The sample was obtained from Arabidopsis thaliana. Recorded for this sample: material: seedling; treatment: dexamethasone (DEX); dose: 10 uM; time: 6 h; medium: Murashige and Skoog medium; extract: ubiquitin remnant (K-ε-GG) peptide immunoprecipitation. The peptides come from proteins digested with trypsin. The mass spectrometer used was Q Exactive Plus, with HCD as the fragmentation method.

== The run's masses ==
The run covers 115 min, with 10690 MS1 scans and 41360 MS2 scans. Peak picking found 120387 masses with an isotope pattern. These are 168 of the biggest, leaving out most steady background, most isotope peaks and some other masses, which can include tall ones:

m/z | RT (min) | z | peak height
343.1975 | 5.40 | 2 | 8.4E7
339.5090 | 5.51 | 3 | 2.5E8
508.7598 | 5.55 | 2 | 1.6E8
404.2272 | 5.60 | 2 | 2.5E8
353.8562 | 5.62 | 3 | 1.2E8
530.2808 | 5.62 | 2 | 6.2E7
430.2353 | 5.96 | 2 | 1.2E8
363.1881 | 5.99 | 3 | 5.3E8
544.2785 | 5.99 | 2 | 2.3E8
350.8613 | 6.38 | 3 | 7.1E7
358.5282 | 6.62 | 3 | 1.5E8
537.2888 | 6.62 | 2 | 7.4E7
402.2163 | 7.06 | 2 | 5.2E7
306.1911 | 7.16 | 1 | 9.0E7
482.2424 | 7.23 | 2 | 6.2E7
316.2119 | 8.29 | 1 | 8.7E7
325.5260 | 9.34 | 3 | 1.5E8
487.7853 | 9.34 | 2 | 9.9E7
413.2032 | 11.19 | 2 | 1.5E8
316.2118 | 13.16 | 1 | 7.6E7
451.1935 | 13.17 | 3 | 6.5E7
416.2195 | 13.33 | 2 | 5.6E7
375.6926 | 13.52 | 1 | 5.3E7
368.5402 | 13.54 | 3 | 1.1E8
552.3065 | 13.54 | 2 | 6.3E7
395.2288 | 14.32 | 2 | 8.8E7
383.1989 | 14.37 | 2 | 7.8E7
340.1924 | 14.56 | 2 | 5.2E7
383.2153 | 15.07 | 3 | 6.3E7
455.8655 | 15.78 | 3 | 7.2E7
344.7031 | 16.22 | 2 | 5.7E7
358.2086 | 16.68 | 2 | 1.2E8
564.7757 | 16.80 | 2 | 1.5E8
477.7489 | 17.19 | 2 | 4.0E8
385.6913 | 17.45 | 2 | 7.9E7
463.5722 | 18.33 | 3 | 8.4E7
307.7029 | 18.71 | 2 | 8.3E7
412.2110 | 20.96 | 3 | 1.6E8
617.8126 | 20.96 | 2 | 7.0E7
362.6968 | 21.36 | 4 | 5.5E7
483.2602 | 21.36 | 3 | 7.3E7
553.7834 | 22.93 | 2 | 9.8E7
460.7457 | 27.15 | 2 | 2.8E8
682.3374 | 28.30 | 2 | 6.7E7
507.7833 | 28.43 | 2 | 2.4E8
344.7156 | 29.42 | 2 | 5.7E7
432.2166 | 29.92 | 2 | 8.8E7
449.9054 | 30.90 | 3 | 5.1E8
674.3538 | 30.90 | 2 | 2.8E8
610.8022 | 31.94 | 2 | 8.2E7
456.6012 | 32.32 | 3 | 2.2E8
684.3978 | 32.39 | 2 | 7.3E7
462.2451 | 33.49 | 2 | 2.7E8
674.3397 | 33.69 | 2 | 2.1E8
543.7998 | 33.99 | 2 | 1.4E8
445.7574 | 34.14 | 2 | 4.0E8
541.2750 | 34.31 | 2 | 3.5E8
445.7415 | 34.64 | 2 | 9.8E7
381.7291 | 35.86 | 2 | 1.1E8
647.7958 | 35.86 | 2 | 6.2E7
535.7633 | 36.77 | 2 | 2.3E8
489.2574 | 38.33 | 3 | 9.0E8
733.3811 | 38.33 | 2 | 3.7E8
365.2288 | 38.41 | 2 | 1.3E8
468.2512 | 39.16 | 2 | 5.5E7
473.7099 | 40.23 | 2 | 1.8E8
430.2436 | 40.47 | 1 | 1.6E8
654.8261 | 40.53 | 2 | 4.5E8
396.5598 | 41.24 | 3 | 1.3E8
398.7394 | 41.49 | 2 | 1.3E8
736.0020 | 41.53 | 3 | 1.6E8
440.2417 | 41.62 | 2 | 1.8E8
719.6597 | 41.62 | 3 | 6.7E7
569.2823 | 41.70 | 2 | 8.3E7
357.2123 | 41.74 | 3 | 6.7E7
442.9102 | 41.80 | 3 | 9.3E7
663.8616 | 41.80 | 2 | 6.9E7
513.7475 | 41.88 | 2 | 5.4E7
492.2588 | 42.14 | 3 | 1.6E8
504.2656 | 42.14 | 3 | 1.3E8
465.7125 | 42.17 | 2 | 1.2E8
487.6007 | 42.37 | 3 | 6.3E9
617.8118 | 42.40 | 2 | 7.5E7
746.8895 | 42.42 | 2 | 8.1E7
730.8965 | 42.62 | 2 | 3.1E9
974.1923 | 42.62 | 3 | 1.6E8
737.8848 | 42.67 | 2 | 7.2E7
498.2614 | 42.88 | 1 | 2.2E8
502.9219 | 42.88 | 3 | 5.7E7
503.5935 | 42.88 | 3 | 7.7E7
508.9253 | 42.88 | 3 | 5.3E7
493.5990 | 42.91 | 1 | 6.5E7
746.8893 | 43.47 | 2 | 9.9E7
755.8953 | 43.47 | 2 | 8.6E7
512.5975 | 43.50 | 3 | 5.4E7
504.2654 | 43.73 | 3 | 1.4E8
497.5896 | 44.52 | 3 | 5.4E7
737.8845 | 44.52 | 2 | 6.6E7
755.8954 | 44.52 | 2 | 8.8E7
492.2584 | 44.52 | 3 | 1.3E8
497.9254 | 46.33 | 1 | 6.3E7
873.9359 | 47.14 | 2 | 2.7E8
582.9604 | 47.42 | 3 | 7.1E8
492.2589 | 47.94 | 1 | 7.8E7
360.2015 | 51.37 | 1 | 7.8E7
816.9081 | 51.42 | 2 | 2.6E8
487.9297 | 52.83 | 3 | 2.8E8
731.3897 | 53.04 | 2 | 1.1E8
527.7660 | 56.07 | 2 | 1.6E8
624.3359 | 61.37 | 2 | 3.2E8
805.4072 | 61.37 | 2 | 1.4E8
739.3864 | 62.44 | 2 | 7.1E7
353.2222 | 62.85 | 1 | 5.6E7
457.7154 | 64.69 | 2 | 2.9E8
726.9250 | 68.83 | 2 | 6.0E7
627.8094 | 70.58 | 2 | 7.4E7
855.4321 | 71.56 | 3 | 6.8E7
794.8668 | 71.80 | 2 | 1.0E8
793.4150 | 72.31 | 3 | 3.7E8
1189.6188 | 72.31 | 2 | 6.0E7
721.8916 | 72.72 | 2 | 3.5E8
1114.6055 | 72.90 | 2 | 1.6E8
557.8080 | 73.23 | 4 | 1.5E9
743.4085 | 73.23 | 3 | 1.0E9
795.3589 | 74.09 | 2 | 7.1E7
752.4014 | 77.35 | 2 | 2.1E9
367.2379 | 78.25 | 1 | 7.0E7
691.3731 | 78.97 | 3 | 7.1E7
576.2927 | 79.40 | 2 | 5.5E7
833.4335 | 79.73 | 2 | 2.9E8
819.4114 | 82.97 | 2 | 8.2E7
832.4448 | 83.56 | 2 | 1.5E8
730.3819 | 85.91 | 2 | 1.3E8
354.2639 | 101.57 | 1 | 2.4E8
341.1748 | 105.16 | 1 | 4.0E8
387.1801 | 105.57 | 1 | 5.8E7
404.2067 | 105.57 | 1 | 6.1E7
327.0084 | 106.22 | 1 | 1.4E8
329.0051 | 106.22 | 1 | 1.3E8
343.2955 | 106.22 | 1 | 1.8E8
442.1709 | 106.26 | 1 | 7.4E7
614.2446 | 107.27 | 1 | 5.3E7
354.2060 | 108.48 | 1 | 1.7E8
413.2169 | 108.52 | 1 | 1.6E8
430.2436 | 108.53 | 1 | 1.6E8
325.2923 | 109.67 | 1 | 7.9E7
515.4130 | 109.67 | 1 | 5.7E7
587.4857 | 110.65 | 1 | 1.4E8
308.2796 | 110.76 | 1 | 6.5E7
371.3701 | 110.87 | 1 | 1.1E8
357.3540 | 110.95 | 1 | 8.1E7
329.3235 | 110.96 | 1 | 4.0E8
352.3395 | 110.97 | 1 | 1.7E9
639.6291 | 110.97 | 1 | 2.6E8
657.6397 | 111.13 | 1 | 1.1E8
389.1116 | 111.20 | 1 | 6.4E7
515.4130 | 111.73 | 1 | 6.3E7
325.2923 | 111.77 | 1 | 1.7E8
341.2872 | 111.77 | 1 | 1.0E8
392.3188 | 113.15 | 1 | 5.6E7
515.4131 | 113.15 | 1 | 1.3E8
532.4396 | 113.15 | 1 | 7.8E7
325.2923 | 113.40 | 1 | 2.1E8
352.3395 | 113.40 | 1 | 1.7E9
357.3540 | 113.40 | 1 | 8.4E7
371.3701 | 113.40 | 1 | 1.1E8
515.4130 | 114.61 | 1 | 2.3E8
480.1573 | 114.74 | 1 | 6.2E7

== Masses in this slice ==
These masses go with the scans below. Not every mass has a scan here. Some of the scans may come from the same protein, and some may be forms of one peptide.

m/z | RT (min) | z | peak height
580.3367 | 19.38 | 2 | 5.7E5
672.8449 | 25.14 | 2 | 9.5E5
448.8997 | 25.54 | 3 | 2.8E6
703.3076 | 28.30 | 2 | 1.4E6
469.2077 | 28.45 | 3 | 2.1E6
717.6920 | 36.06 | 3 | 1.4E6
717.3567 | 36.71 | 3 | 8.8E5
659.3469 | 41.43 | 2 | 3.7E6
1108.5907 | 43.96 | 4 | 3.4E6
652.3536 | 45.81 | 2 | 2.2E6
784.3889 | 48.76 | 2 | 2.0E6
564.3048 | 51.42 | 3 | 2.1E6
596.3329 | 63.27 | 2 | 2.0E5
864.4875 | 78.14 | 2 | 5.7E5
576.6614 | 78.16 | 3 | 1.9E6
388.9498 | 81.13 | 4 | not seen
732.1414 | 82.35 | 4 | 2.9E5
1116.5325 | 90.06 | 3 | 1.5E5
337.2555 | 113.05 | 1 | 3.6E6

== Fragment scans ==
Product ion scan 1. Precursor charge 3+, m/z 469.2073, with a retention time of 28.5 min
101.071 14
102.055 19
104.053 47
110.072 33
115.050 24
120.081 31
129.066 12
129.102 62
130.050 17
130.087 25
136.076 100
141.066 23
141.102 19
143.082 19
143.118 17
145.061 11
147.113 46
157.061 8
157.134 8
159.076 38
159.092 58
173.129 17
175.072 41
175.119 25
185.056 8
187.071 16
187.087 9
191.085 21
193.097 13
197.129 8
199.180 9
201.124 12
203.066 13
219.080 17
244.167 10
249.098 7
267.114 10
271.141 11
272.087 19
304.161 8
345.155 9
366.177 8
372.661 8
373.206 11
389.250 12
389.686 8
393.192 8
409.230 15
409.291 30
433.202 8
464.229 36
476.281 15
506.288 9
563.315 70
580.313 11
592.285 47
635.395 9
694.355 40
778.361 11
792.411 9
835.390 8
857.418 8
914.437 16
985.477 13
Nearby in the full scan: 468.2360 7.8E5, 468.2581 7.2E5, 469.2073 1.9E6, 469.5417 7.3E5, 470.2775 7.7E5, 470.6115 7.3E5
Annotated peaks:
  136.076 Y immonium
  563.315 y4
  129.102 y1-H2O
  104.053 M immonium
  147.113 y1
  175.072 a2
  694.355 y5
  130.087 y1-NH3
  272.087 b3-H2O
  914.437 y7
  476.281 y3
  203.066 b2
  985.477 y8
  389.250 y2
  185.056 b2-H2O
  857.418 y6
Ranking:
#1 DSSMAGYMSSK(gg)K | confident
Protein: Heat shock protein 90-2 (HSP90-2, P55737)

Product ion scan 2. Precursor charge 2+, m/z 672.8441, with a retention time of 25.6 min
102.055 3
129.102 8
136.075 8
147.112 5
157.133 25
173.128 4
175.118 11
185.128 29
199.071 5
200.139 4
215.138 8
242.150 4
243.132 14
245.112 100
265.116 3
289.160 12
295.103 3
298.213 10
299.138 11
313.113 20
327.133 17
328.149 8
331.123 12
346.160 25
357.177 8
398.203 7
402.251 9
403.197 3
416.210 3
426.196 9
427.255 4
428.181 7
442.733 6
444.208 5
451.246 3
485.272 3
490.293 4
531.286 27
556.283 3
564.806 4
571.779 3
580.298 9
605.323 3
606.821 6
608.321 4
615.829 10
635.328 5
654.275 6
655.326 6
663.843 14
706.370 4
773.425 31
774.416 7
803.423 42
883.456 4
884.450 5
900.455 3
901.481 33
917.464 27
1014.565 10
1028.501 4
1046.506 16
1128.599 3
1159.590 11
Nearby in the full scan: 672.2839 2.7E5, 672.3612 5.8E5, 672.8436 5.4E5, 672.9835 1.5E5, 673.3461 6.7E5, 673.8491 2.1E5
Annotated peaks:
  901.481 y6
  773.425 y5
  531.286 y4
  313.113 b3-H2O
  663.843 precursor-H2O 2+
  331.123 b3
  289.160 y2
  175.118 y1
  1014.565 y7
  426.196 b4-H2O
  357.177 int ELN
  442.733 y6-NH3 2+
  444.208 b4
  884.450 y6-NH3
  199.071 b2-H2O
  608.321 y9 2+
  564.806 y8 2+
  416.210 a4
  102.055 a1
  485.272 int K(gg)EL
  1128.599 y8
  451.246 y6 2+
Ranking:
#1 ESNLQK(gg)ELNR | confident
Protein: Translocon Sec61/SecY plug domain-containing protein (AN1_LOCUS2975, A0A654EF34)

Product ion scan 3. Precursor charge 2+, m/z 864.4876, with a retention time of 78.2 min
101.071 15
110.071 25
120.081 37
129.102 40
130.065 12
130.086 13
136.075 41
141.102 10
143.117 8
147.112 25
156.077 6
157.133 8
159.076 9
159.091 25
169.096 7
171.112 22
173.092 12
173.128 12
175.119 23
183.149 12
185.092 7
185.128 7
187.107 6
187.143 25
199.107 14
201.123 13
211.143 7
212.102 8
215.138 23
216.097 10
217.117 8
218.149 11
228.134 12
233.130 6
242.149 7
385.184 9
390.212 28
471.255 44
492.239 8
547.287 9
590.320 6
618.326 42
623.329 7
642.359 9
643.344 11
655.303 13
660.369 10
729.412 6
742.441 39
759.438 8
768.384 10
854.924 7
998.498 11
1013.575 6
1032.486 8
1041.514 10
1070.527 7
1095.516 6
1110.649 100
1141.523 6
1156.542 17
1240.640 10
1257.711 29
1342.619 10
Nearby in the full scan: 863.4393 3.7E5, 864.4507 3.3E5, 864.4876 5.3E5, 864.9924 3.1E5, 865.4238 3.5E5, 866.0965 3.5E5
Annotated peaks:
  1110.649 y11
  471.255 b3
  618.326 b4
  129.102 y1-H2O
  742.441 y7
  120.081 F immonium
  1257.711 y12
  147.112 y1
  101.071 Q immonium
  130.086 y1-NH3
  201.123 a2
Ranking:
#1 DLK(gg)FPASIPASLQVK | fairly confident
Protein: Phototropin-1 (PHOT1, O48963)

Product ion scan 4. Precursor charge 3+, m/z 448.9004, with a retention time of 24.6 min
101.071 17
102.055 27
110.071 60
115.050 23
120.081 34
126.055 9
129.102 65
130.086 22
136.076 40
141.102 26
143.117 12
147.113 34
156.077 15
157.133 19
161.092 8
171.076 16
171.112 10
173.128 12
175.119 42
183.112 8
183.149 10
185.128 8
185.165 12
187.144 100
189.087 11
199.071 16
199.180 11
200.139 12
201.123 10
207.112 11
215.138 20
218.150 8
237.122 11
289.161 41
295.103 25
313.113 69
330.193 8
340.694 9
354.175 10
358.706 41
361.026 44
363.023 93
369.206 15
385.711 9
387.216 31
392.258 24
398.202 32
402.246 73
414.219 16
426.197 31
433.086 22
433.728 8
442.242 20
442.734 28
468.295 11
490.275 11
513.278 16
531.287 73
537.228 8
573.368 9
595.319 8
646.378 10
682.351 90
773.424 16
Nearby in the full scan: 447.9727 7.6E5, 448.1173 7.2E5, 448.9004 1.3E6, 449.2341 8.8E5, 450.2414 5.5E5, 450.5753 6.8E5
The same neutral mass as scan 2, at another charge. The peaks in common include that scan's y1, y2, y4 and y5.
Annotated peaks:
  402.246 y3
  531.287 y4
  313.113 b3-H2O
  175.119 y1
  289.161 y2
  387.216 y5 2+
  426.197 b4-H2O
  442.734 y6-NH3 2+
  102.055 a1
  442.242 y6-H2O 2+
  101.071 Q immonium
  199.071 b2-H2O
  513.278 y4-H2O
  773.424 y5
  189.087 a2
Ranking:
#1 ESNLQK(gg)ELNR | confident
Protein: Translocon Sec61/SecY plug domain-containing protein (AN1_LOCUS2975, A0A654EF34)

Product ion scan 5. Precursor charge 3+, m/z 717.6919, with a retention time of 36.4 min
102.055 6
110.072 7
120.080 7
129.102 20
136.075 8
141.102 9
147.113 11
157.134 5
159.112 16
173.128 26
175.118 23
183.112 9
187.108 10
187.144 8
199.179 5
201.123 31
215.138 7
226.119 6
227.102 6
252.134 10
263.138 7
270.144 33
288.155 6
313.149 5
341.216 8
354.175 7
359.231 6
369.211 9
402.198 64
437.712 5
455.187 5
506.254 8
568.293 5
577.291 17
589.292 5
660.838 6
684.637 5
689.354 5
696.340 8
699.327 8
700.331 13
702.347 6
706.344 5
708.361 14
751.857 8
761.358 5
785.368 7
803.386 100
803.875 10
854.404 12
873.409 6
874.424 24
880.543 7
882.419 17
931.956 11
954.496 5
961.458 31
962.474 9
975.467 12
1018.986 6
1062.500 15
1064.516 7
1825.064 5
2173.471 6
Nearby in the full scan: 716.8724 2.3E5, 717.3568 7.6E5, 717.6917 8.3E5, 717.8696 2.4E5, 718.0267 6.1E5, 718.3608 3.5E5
Annotated peaks:
  803.386 y7
  402.198 y7 2+
  270.144 b3-H2O
  201.123 b2
  961.458 y9
  173.128 a2
  874.424 y8
  175.118 y1
  577.291 y5
  882.419 y16 2+
  159.112 int SV-CO
  1062.500 y10
  975.467 y18 2+
  931.956 y17 2+
  187.108 int SV
  183.112 b2-H2O
  369.211 b4-H2O
  751.857 y13-H2O 2+
  506.254 y4
  696.340 y12 2+
  785.368 y7-H2O
  227.102 int PE
  1018.986 y19 2+
  873.409 y16-H2O 2+
  102.055 E immonium
  288.155 b3
  437.712 y8 2+
Ranking:
#1 LSSVGSVESK(gg)TSAPEATTER with an M+1 precursor | confident
Protein: Phosphatidylinositol 4-kinase alpha 1 (PI4KA1, Q9SXA1)

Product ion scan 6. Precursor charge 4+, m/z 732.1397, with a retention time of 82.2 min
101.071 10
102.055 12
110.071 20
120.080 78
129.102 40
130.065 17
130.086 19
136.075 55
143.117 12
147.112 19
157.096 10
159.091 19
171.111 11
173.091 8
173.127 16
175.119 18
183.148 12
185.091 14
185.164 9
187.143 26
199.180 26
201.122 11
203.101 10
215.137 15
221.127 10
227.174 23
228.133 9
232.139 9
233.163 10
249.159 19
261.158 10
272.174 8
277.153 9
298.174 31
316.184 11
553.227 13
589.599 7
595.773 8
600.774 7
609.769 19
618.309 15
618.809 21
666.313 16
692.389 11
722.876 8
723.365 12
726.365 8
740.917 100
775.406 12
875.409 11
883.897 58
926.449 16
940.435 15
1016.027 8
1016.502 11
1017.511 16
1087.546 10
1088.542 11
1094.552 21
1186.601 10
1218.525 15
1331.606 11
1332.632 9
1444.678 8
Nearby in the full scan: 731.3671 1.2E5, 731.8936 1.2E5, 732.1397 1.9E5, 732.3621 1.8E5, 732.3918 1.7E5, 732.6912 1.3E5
Annotated peaks:
  740.917 y13 2+
  120.080 F immonium
  136.075 Y immonium
  129.102 y1-H2O
  110.071 H immonium
  130.086 y1-NH3
  147.112 y1
  609.769 b10 2+
  666.313 b11 2+
  1218.525 b10
  185.091 b2
  553.227 b9 2+
  102.055 E immonium
  775.406 y7
  692.389 y12 2+
  1331.606 b11
  101.071 Q immonium
  157.096 a2
  1444.678 b12
  600.774 b10-H2O 2+
Ranking:
#1 SPYQEHTDFLLIPPGVK(gg)ISEVVVDK with an M+1 precursor | fairly confident
Protein: Small ribosomal subunit protein uS5w (RPS2D, Q9SCM3)

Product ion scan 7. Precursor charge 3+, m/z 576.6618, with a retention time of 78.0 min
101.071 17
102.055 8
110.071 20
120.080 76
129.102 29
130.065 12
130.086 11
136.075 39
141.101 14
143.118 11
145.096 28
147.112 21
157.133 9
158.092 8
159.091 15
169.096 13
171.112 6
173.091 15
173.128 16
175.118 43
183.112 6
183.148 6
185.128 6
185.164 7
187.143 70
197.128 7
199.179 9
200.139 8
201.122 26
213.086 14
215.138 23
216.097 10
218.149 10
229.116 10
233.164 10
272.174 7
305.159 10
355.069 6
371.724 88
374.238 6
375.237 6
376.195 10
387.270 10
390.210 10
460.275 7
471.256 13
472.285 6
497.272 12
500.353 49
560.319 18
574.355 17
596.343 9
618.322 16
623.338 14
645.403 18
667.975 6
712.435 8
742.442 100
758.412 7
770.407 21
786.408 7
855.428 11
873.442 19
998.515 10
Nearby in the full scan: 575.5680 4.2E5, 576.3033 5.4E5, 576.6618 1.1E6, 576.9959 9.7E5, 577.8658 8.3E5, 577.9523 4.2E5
Same neutral mass as scan 3, at another charge and at about the same time. Shared peaks include that scan's b3, b4, y1 and y7.
Annotated peaks:
  742.442 y7
  371.724 y7 2+
  120.080 F immonium
  129.102 y1-H2O
  201.122 a2
  147.112 y1
  873.442 b7
  101.071 Q immonium
  574.355 y5
  618.322 b4
  471.256 b3
  497.272 int PASLQ
  855.428 b7-H2O
  130.086 y1-NH3
  229.116 b2
  758.412 a6
  786.408 b6
  374.238 y3
Ranking:
#1 DLK(gg)FPASIPASLQVK | confident
Protein: Phototropin-1 (PHOT1, O48963)

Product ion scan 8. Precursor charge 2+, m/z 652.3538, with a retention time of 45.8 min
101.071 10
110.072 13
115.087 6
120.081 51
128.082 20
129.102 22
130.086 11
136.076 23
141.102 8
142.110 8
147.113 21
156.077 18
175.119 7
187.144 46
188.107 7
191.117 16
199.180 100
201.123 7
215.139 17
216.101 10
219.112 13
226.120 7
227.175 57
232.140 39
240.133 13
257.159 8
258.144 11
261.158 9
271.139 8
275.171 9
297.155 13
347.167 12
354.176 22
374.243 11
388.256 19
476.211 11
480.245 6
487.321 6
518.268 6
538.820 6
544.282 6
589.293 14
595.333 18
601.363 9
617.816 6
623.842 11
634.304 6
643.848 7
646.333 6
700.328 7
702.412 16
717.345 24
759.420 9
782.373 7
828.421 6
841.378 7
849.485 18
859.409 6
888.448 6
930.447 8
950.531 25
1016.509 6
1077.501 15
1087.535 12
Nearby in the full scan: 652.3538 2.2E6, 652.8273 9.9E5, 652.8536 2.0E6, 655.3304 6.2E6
Annotated peaks:
  120.081 F immonium
  950.531 y8
  129.102 y1-H2O
  354.176 b2
  147.113 y1
  388.256 y3
  849.485 y7
  702.412 y6
  130.086 y1-NH3
  258.144 y2-NH3
  101.071 Q immonium
  275.171 y2
  601.363 y5
  257.159 y2-H2O
  643.848 precursor-NH3 2+
  487.321 y4
Ranking:
#1 (pyro)-QK(gg)TFTNVLQK | confident
Protein: Phototropin-1 (PHOT1, O48963)

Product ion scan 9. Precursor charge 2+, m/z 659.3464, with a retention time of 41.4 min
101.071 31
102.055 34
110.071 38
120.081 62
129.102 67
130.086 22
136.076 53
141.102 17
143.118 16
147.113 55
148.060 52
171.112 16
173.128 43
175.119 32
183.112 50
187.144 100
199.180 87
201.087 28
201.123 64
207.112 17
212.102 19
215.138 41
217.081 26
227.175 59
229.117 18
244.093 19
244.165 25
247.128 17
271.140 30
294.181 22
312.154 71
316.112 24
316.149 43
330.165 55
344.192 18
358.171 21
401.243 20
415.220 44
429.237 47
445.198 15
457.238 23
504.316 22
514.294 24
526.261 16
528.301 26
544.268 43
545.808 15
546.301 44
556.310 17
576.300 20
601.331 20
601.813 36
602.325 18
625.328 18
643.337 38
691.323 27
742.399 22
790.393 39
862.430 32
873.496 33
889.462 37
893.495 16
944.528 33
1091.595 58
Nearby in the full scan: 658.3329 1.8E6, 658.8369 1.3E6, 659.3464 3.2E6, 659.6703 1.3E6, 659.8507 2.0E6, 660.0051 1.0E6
Annotated peaks:
  312.154 b3-H2O
  201.123 b2
  330.165 b3
  148.060 y1
  183.112 b2-H2O
  429.237 b4
  415.220 int SEVV
  316.149 y3-H2O
  173.128 a2
  544.268 int VDK(gg)S
  790.393 y6
  889.462 y7
  102.055 E immonium
  691.323 y5
  528.301 b5
  457.238 int VDK(gg)
  742.399 b7
  576.300 y4
  229.117 y2-H2O
  247.128 y2
  556.310 int VVDK(gg)
Ranking:
#1 ISEVVVDK(gg)SVE | confident
Protein: Small ribosomal subunit protein uS5w (RPS2D, Q9SCM3)

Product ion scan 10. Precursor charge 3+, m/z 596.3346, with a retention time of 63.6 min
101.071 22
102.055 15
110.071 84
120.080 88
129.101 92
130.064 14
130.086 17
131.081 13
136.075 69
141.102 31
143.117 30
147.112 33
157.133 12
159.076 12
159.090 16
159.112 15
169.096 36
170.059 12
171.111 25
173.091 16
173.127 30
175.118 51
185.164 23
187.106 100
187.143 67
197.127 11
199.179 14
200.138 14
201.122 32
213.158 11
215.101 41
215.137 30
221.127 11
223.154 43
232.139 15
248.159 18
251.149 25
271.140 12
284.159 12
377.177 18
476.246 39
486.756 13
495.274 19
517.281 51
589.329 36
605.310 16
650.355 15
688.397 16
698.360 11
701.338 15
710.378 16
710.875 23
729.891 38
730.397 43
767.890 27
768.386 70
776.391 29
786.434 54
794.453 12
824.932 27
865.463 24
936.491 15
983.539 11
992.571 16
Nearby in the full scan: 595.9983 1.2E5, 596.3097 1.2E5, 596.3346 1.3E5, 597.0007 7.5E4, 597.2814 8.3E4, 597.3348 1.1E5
Annotated peaks:
  187.106 a2
  786.434 y13 2+
  175.118 y1
  730.397 y12 2+ isotope
  215.101 b2
  476.246 y4
  729.891 y12 2+
  589.329 y5
  377.177 y3
  688.397 y6
  710.378 b7-NH3
  102.055 E immonium
Ranking:
#1 DVLGDKVEK(gg)VIVSDR with an M+1 precursor | leaning
#2 DVLGDK(gg)VEKVIVSDR with an M+1 precursor | doubtful
The fragments leave the site open.
Protein: Heat shock protein 90-2 (HSP90-2, P55737) (or a close relative)

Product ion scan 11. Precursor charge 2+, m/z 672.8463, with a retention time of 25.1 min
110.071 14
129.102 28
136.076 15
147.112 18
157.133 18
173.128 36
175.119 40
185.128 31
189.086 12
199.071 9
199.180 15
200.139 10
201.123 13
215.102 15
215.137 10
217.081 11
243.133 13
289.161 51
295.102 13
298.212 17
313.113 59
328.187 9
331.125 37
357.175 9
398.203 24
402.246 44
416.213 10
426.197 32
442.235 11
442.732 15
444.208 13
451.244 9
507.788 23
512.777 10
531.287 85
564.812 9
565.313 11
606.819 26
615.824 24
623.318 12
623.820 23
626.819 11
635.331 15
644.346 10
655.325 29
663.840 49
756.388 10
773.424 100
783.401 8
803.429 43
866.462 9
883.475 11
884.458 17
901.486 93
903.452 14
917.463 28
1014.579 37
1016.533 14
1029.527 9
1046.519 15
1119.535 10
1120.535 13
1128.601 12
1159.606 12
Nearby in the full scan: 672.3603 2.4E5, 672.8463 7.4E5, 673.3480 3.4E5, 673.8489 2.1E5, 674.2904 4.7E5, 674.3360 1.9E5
The same neutral mass as scan 4, in a different charge state and at about the same time. Shared peaks include scan 4's y1, y2, y3, y4 and y5.
Annotated peaks:
  773.424 y5
  901.486 y6
  531.287 y4
  313.113 b3-H2O
  289.161 y2
  663.840 precursor-H2O 2+
  402.246 y3
  175.119 y1
  1014.579 y7
  331.125 b3
  426.197 b4-H2O
  507.788 y7 2+
  884.458 y6-NH3
  442.732 y6-NH3 2+
  444.208 b4
  243.133 int EL
  1128.601 y8
  189.086 a2
  442.235 y6-H2O 2+
  217.081 b2
  565.313 y8 2+ isotope
  883.475 y6-H2O
  416.213 a4
  215.137 int EL-CO
  756.388 y5-NH3
  451.244 y6 2+
  199.071 b2-H2O
  564.812 y8 2+
  357.175 int ELN
Ranking:
#1 ESNLQK(gg)ELNR | confident
Protein: Translocon Sec61/SecY plug domain-containing protein (AN1_LOCUS2975, A0A654EF34)

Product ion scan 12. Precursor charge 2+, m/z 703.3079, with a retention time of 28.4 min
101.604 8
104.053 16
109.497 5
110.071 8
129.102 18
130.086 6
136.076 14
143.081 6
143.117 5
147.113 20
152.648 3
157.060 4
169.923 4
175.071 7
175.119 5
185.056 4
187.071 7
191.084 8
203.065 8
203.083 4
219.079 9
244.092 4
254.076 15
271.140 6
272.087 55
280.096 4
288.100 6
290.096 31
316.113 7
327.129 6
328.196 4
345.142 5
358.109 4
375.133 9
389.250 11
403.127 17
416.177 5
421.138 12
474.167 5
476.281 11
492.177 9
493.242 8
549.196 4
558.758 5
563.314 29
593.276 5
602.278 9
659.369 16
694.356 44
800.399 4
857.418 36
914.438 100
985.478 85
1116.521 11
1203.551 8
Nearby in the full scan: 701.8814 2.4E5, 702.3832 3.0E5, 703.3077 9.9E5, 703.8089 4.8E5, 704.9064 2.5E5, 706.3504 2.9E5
The same neutral mass as scan 1, at another charge and at about the same time. The peaks in common include that scan's y1, y2, y3, y4, y5, y6, y7 and y8.
Annotated peaks:
  914.438 y7
  985.478 y8
  272.087 b3-H2O
  694.356 y5
  857.418 y6
  290.096 b3
  563.314 y4
  147.113 y1
  129.102 y1-H2O
  403.127 b4-H2O
  104.053 M immonium
  136.076 Y immonium
  421.138 b4
  389.250 y2
  1116.521 y9
  476.281 y3
  602.278 y10 2+
  219.079 int SM
  492.177 b5
  493.242 y8 2+
  191.084 int SM-CO
  203.065 b2
  1203.551 y10
  175.071 a2
  130.086 y1-NH3
  558.758 y9 2+
  474.167 b5-H2O
  593.276 y10-H2O 2+
  185.056 b2-H2O
  549.196 b6
  203.083 int MA
Ranking:
#1 DSSMAGYMSSK(gg)K | confident
Protein: Heat shock protein 90-2 (HSP90-2, P55737)

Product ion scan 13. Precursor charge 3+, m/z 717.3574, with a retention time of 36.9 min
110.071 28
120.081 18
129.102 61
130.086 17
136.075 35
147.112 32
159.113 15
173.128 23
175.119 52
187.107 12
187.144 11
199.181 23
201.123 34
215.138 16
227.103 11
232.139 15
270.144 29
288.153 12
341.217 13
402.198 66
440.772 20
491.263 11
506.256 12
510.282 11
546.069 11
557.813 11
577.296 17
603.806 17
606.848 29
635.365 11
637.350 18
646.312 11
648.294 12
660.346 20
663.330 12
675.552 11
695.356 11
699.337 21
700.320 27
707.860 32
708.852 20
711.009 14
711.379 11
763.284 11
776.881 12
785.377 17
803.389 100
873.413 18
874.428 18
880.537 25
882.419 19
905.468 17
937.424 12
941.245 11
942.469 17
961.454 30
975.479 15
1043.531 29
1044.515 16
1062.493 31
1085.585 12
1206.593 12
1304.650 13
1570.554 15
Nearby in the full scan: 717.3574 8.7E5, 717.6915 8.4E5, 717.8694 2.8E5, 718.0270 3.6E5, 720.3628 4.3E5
Annotated peaks:
  803.389 y7
  402.198 y7 2+
  175.119 y1
  201.123 b2
  1062.493 y10
  961.454 y9
  270.144 b3-H2O
  173.128 a2
  882.419 y16 2+
  874.428 y8
  873.413 y16-H2O 2+
  577.296 y5
  785.377 y7-H2O
  1044.515 y10-H2O
  975.479 y18 2+
  1304.650 y11
  288.153 b3
  506.256 y4
Ranking:
#1 LSSVGSVESK(gg)TSAPEATTER | confident
Protein: Phosphatidylinositol 4-kinase alpha 1 (PI4KA1, Q9SXA1)

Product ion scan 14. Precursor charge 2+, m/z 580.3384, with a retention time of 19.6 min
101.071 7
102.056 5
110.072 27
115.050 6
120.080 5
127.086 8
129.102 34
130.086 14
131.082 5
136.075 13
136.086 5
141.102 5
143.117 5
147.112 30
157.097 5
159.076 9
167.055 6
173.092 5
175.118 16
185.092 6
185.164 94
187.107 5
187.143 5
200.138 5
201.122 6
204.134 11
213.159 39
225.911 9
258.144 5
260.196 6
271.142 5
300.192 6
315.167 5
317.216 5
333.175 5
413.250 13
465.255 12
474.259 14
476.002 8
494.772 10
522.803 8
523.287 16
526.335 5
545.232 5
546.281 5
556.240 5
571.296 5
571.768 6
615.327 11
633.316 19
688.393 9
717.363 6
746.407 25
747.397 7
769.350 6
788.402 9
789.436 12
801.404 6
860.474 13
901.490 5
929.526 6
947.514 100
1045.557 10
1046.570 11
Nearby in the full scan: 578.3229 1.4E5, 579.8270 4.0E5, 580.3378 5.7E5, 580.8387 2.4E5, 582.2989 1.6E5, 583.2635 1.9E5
Annotated peaks:
  947.514 y8
  185.164 a2
  213.159 b2
  129.102 y1-H2O
  147.112 y1
  130.086 y1-NH3
  474.259 y8 2+
  860.474 y7
  789.436 y6
  465.255 y8-H2O 2+
  1046.570 y9
  688.393 y5
  159.076 int SA
  260.196 y2
  300.192 b3
  317.216 y3
  102.056 E immonium
  173.092 int AT
  187.107 int VS
  131.082 int SA-CO
  258.144 int VSA
Ranking:
#1 LVSATK(gg)EGLK | confident
Protein: Heat shock protein 90-2 (HSP90-2, P55737) (or a close relative)

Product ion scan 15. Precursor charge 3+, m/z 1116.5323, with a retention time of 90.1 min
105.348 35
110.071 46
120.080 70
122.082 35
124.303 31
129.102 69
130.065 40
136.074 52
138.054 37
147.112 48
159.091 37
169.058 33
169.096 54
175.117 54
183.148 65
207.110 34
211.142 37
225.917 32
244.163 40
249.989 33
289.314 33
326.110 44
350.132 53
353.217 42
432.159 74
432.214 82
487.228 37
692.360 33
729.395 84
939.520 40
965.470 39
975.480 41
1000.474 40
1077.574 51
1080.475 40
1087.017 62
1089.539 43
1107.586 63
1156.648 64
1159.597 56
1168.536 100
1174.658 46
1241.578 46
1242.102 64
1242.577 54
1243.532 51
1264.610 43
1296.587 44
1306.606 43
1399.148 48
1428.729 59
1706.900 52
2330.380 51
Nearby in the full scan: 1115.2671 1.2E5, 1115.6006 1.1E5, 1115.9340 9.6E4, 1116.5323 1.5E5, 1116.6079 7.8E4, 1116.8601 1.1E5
Annotated peaks: -
Ranking: not identified

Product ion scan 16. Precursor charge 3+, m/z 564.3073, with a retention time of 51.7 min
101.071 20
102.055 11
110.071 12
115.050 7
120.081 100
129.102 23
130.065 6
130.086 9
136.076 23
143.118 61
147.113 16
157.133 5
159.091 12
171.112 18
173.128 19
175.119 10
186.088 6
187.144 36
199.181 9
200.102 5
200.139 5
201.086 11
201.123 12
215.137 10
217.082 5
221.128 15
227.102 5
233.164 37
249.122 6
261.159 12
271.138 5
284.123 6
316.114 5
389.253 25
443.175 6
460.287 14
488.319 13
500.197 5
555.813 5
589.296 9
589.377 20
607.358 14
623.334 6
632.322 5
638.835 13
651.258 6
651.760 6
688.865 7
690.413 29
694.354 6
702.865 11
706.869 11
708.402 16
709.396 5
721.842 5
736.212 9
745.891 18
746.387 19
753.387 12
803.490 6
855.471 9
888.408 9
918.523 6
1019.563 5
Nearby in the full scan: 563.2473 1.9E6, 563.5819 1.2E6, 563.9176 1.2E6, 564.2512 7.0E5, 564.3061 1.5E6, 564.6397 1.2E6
Annotated peaks:
  120.081 F immonium
  233.164 a2
  690.413 y5
  389.253 y2
  129.102 y1-H2O
  101.071 Q immonium
  147.113 y1
  488.319 y3
  261.159 b2
  102.055 E immonium
  706.869 y12-H2O 2+
  130.086 y1-NH3
  888.408 b8
  803.490 y6
  623.334 y10 2+
  918.523 y7
  443.175 int PETD
  284.123 int GPE
  1019.563 y8
Ranking:
#1 FLQGPETDLTTVK(gg)K | confident
Protein: Phototropin-1 (PHOT1, O48963)

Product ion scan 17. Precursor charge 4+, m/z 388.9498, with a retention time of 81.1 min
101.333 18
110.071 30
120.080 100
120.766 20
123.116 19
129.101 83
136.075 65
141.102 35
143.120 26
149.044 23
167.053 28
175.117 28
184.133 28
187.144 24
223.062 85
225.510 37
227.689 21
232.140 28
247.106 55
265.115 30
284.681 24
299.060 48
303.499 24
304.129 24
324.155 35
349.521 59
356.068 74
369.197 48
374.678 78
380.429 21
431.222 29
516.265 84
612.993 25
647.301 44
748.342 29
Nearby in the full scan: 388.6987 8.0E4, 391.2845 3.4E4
Annotated peaks: -
Ranking: no reliable match

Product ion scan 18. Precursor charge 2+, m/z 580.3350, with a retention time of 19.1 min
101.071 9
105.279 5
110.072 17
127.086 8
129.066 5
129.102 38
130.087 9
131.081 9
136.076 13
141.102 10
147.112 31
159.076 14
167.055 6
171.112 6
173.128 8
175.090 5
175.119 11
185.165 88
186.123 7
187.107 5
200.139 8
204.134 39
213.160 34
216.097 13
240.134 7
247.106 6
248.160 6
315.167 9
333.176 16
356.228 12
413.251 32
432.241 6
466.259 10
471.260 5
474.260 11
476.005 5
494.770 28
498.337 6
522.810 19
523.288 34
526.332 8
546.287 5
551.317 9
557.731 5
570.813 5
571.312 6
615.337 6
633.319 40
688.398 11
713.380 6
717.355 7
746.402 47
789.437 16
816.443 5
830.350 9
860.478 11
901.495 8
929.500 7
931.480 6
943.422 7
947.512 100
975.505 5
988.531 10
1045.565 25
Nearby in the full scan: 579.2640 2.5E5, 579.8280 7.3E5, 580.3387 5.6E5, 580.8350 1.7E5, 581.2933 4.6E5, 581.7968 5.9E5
Same precursor as scan 14. Shared peaks include that scan's b2, y1, y5, y6, y7, y8 and y8 2+.
Annotated peaks:
  947.512 y8
  185.165 a2
  129.102 y1-H2O
  213.160 b2
  147.112 y1
  789.437 y6
  474.260 y8 2+
  860.478 y7
  688.398 y5
  130.087 y1-NH3
  929.500 y8-H2O
Ranking:
#1 LVSATK(gg)EGLK | fairly confident
#2 LVSATK(gg)ELGK | doubtful
The peaks leave doubt about the order of one residue pair.
Protein: Heat shock protein 90-2 (HSP90-2, P55737) (or a close relative)

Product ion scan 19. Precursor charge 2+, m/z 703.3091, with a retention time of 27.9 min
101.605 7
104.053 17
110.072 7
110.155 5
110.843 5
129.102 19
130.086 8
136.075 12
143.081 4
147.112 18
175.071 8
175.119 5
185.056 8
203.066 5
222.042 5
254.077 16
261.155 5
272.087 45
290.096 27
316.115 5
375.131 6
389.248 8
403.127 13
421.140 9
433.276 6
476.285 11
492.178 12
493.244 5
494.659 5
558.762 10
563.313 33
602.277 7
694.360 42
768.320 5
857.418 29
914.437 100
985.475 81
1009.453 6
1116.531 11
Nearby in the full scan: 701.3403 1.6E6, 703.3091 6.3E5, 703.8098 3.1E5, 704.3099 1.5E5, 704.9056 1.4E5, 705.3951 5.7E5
Same precursor as scan 12. Recurring here: that scan's y5, y6, y7, y8, y8 2+, y9, y9 2+ and y10 2+.
Annotated peaks:
  914.437 y7
  985.475 y8
  272.087 b3-H2O
  694.360 y5
  563.313 y4
  857.418 y6
  290.096 b3
  129.102 y1-H2O
  147.112 y1
  104.053 M immonium
  403.127 b4-H2O
  492.178 b5
  136.075 Y immonium
  476.285 y3
  1116.531 y9
  558.762 y9 2+
  421.140 b4
  130.086 y1-NH3
  175.071 a2
  389.248 y2
  185.056 b2-H2O
  602.277 y10 2+
  203.066 b2
  493.244 y8 2+
Ranking:
#1 DSSMAGYMSSK(gg)K | confident
Protein: Heat shock protein 90-2 (HSP90-2, P55737)

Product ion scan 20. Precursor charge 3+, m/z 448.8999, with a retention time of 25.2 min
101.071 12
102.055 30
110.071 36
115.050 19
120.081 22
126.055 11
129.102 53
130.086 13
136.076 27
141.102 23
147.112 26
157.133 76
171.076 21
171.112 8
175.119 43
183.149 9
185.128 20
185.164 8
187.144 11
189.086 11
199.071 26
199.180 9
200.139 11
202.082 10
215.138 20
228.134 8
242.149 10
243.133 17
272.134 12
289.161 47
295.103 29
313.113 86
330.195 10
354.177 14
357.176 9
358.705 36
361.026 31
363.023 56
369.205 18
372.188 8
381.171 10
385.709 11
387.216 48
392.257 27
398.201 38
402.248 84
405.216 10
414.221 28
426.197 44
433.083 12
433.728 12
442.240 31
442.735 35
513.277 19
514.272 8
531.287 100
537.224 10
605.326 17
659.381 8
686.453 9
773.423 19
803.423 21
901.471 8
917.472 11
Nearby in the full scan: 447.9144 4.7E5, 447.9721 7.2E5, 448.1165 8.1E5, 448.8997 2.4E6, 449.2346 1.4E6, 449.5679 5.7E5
Same neutral mass as scan 11, in a different charge state and at about the same time. Shared peaks include that scan's y1, y2, y3, y4 and y5.
Annotated peaks:
  531.287 y4
  313.113 b3-H2O
  402.248 y3
  387.216 y5 2+
  289.161 y2
  426.197 b4-H2O
  175.119 y1
  442.735 y6-NH3 2+
  442.240 y6-H2O 2+
  102.055 a1
  199.071 b2-H2O
  215.138 int EL-CO
  773.423 y5
  513.277 y4-H2O
  243.133 int EL
  354.177 int K(gg)E-H2O
  272.134 y2-NH3
  101.071 Q immonium
  189.086 a2
  200.139 int NL-CO
  202.082 int SN
  242.149 int LQ
  357.176 int ELN
  372.188 int K(gg)E
  228.134 int NL
Ranking:
#1 ESNLQK(gg)ELNR | confident
Protein: Translocon Sec61/SecY plug domain-containing protein (AN1_LOCUS2975, A0A654EF34)

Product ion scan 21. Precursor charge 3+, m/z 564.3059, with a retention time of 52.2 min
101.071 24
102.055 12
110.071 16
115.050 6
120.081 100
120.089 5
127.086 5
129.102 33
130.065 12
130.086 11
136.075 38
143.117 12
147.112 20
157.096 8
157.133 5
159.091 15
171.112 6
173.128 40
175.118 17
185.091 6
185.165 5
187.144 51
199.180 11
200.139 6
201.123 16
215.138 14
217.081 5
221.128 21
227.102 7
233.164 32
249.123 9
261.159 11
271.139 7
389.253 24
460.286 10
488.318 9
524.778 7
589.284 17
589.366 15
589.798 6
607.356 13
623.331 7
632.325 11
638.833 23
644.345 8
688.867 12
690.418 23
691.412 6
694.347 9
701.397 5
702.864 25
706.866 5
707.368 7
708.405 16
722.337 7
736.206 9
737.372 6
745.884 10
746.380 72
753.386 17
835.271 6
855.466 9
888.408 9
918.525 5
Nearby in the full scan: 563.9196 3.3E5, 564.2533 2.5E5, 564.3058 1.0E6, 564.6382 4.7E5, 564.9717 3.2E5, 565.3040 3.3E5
The same precursor as scan 16. The peaks in common include scan 16's b2, b8, y1, y2, y3, y5, y7 and y10 2+.
Annotated peaks:
  120.081 F immonium
  129.102 y1-H2O
  233.164 a2
  101.071 Q immonium
  389.253 y2
  690.418 y5
  147.112 y1
  589.366 y4
  102.055 E immonium
  261.159 b2
  130.086 y1-NH3
  888.408 b8
  488.318 y3
  707.368 y12-NH3 2+
  623.331 y10 2+
  706.866 y12-H2O 2+
  918.525 y7
Ranking:
#1 FLQGPETDLTTVK(gg)K | confident
Protein: Phototropin-1 (PHOT1, O48963)

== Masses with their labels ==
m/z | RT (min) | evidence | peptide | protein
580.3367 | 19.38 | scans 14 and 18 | LVSATK(gg)EGLK | HSP90-2 (or a close relative)
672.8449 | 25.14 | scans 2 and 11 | ESNLQK(gg)ELNR | Translocon Sec61/SecY plug domain-containing protein (A0A654EF34)
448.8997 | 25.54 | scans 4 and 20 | ESNLQK(gg)ELNR | Translocon Sec61/SecY plug domain-containing protein (A0A654EF34)
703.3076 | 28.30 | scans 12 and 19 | DSSMAGYMSSK(gg)K | HSP90-2
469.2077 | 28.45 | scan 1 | DSSMAGYMSSK(gg)K | HSP90-2
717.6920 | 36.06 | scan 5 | LSSVGSVESK(gg)TSAPEATTER with an M+1 precursor | PI4KA1
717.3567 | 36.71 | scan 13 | LSSVGSVESK(gg)TSAPEATTER | PI4KA1
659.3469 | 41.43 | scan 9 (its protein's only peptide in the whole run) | ISEVVVDK(gg)SVE | RPS2D (rests on one peptide)
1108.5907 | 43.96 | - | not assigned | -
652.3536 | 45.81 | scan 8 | (pyro)-QK(gg)TFTNVLQK | PHOT1
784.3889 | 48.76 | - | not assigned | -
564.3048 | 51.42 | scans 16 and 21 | FLQGPETDLTTVK(gg)K | PHOT1
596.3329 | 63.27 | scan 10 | DVLGDKVEK(gg)VIVSDR with an M+1 precursor (site uncertain) | HSP90-2 (or a close relative)
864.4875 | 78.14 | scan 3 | DLK(gg)FPASIPASLQVK | PHOT1
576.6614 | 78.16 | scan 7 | DLK(gg)FPASIPASLQVK | PHOT1
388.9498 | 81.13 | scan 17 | not assigned | -
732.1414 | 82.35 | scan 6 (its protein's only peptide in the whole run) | SPYQEHTDFLLIPPGVK(gg)ISEVVVDK with an M+1 precursor | RPS2D (rests on one peptide)
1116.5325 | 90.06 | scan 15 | not assigned | -
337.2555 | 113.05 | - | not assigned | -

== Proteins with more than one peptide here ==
- Scans 1, 10, 12, 14, 18 and 19: 3 peptides of Heat shock protein 90-2 (HSP90-2, P55737). These scans cover residues 512-521, 548-562 and 592-603 of its 699 residues. 2 of the peptides could also come from a close relative.
- Scans 3, 7, 8, 16 and 21: 3 peptides of Phototropin-1 (PHOT1, O48963). These scans cover residues 514-527 and 898-922 of its 996 residues.
- Scans 6 and 9: 2 peptides of Small ribosomal subunit protein uS5w (RPS2D, Q9SCM3). These scans cover residues 249-276 of its 276 residues.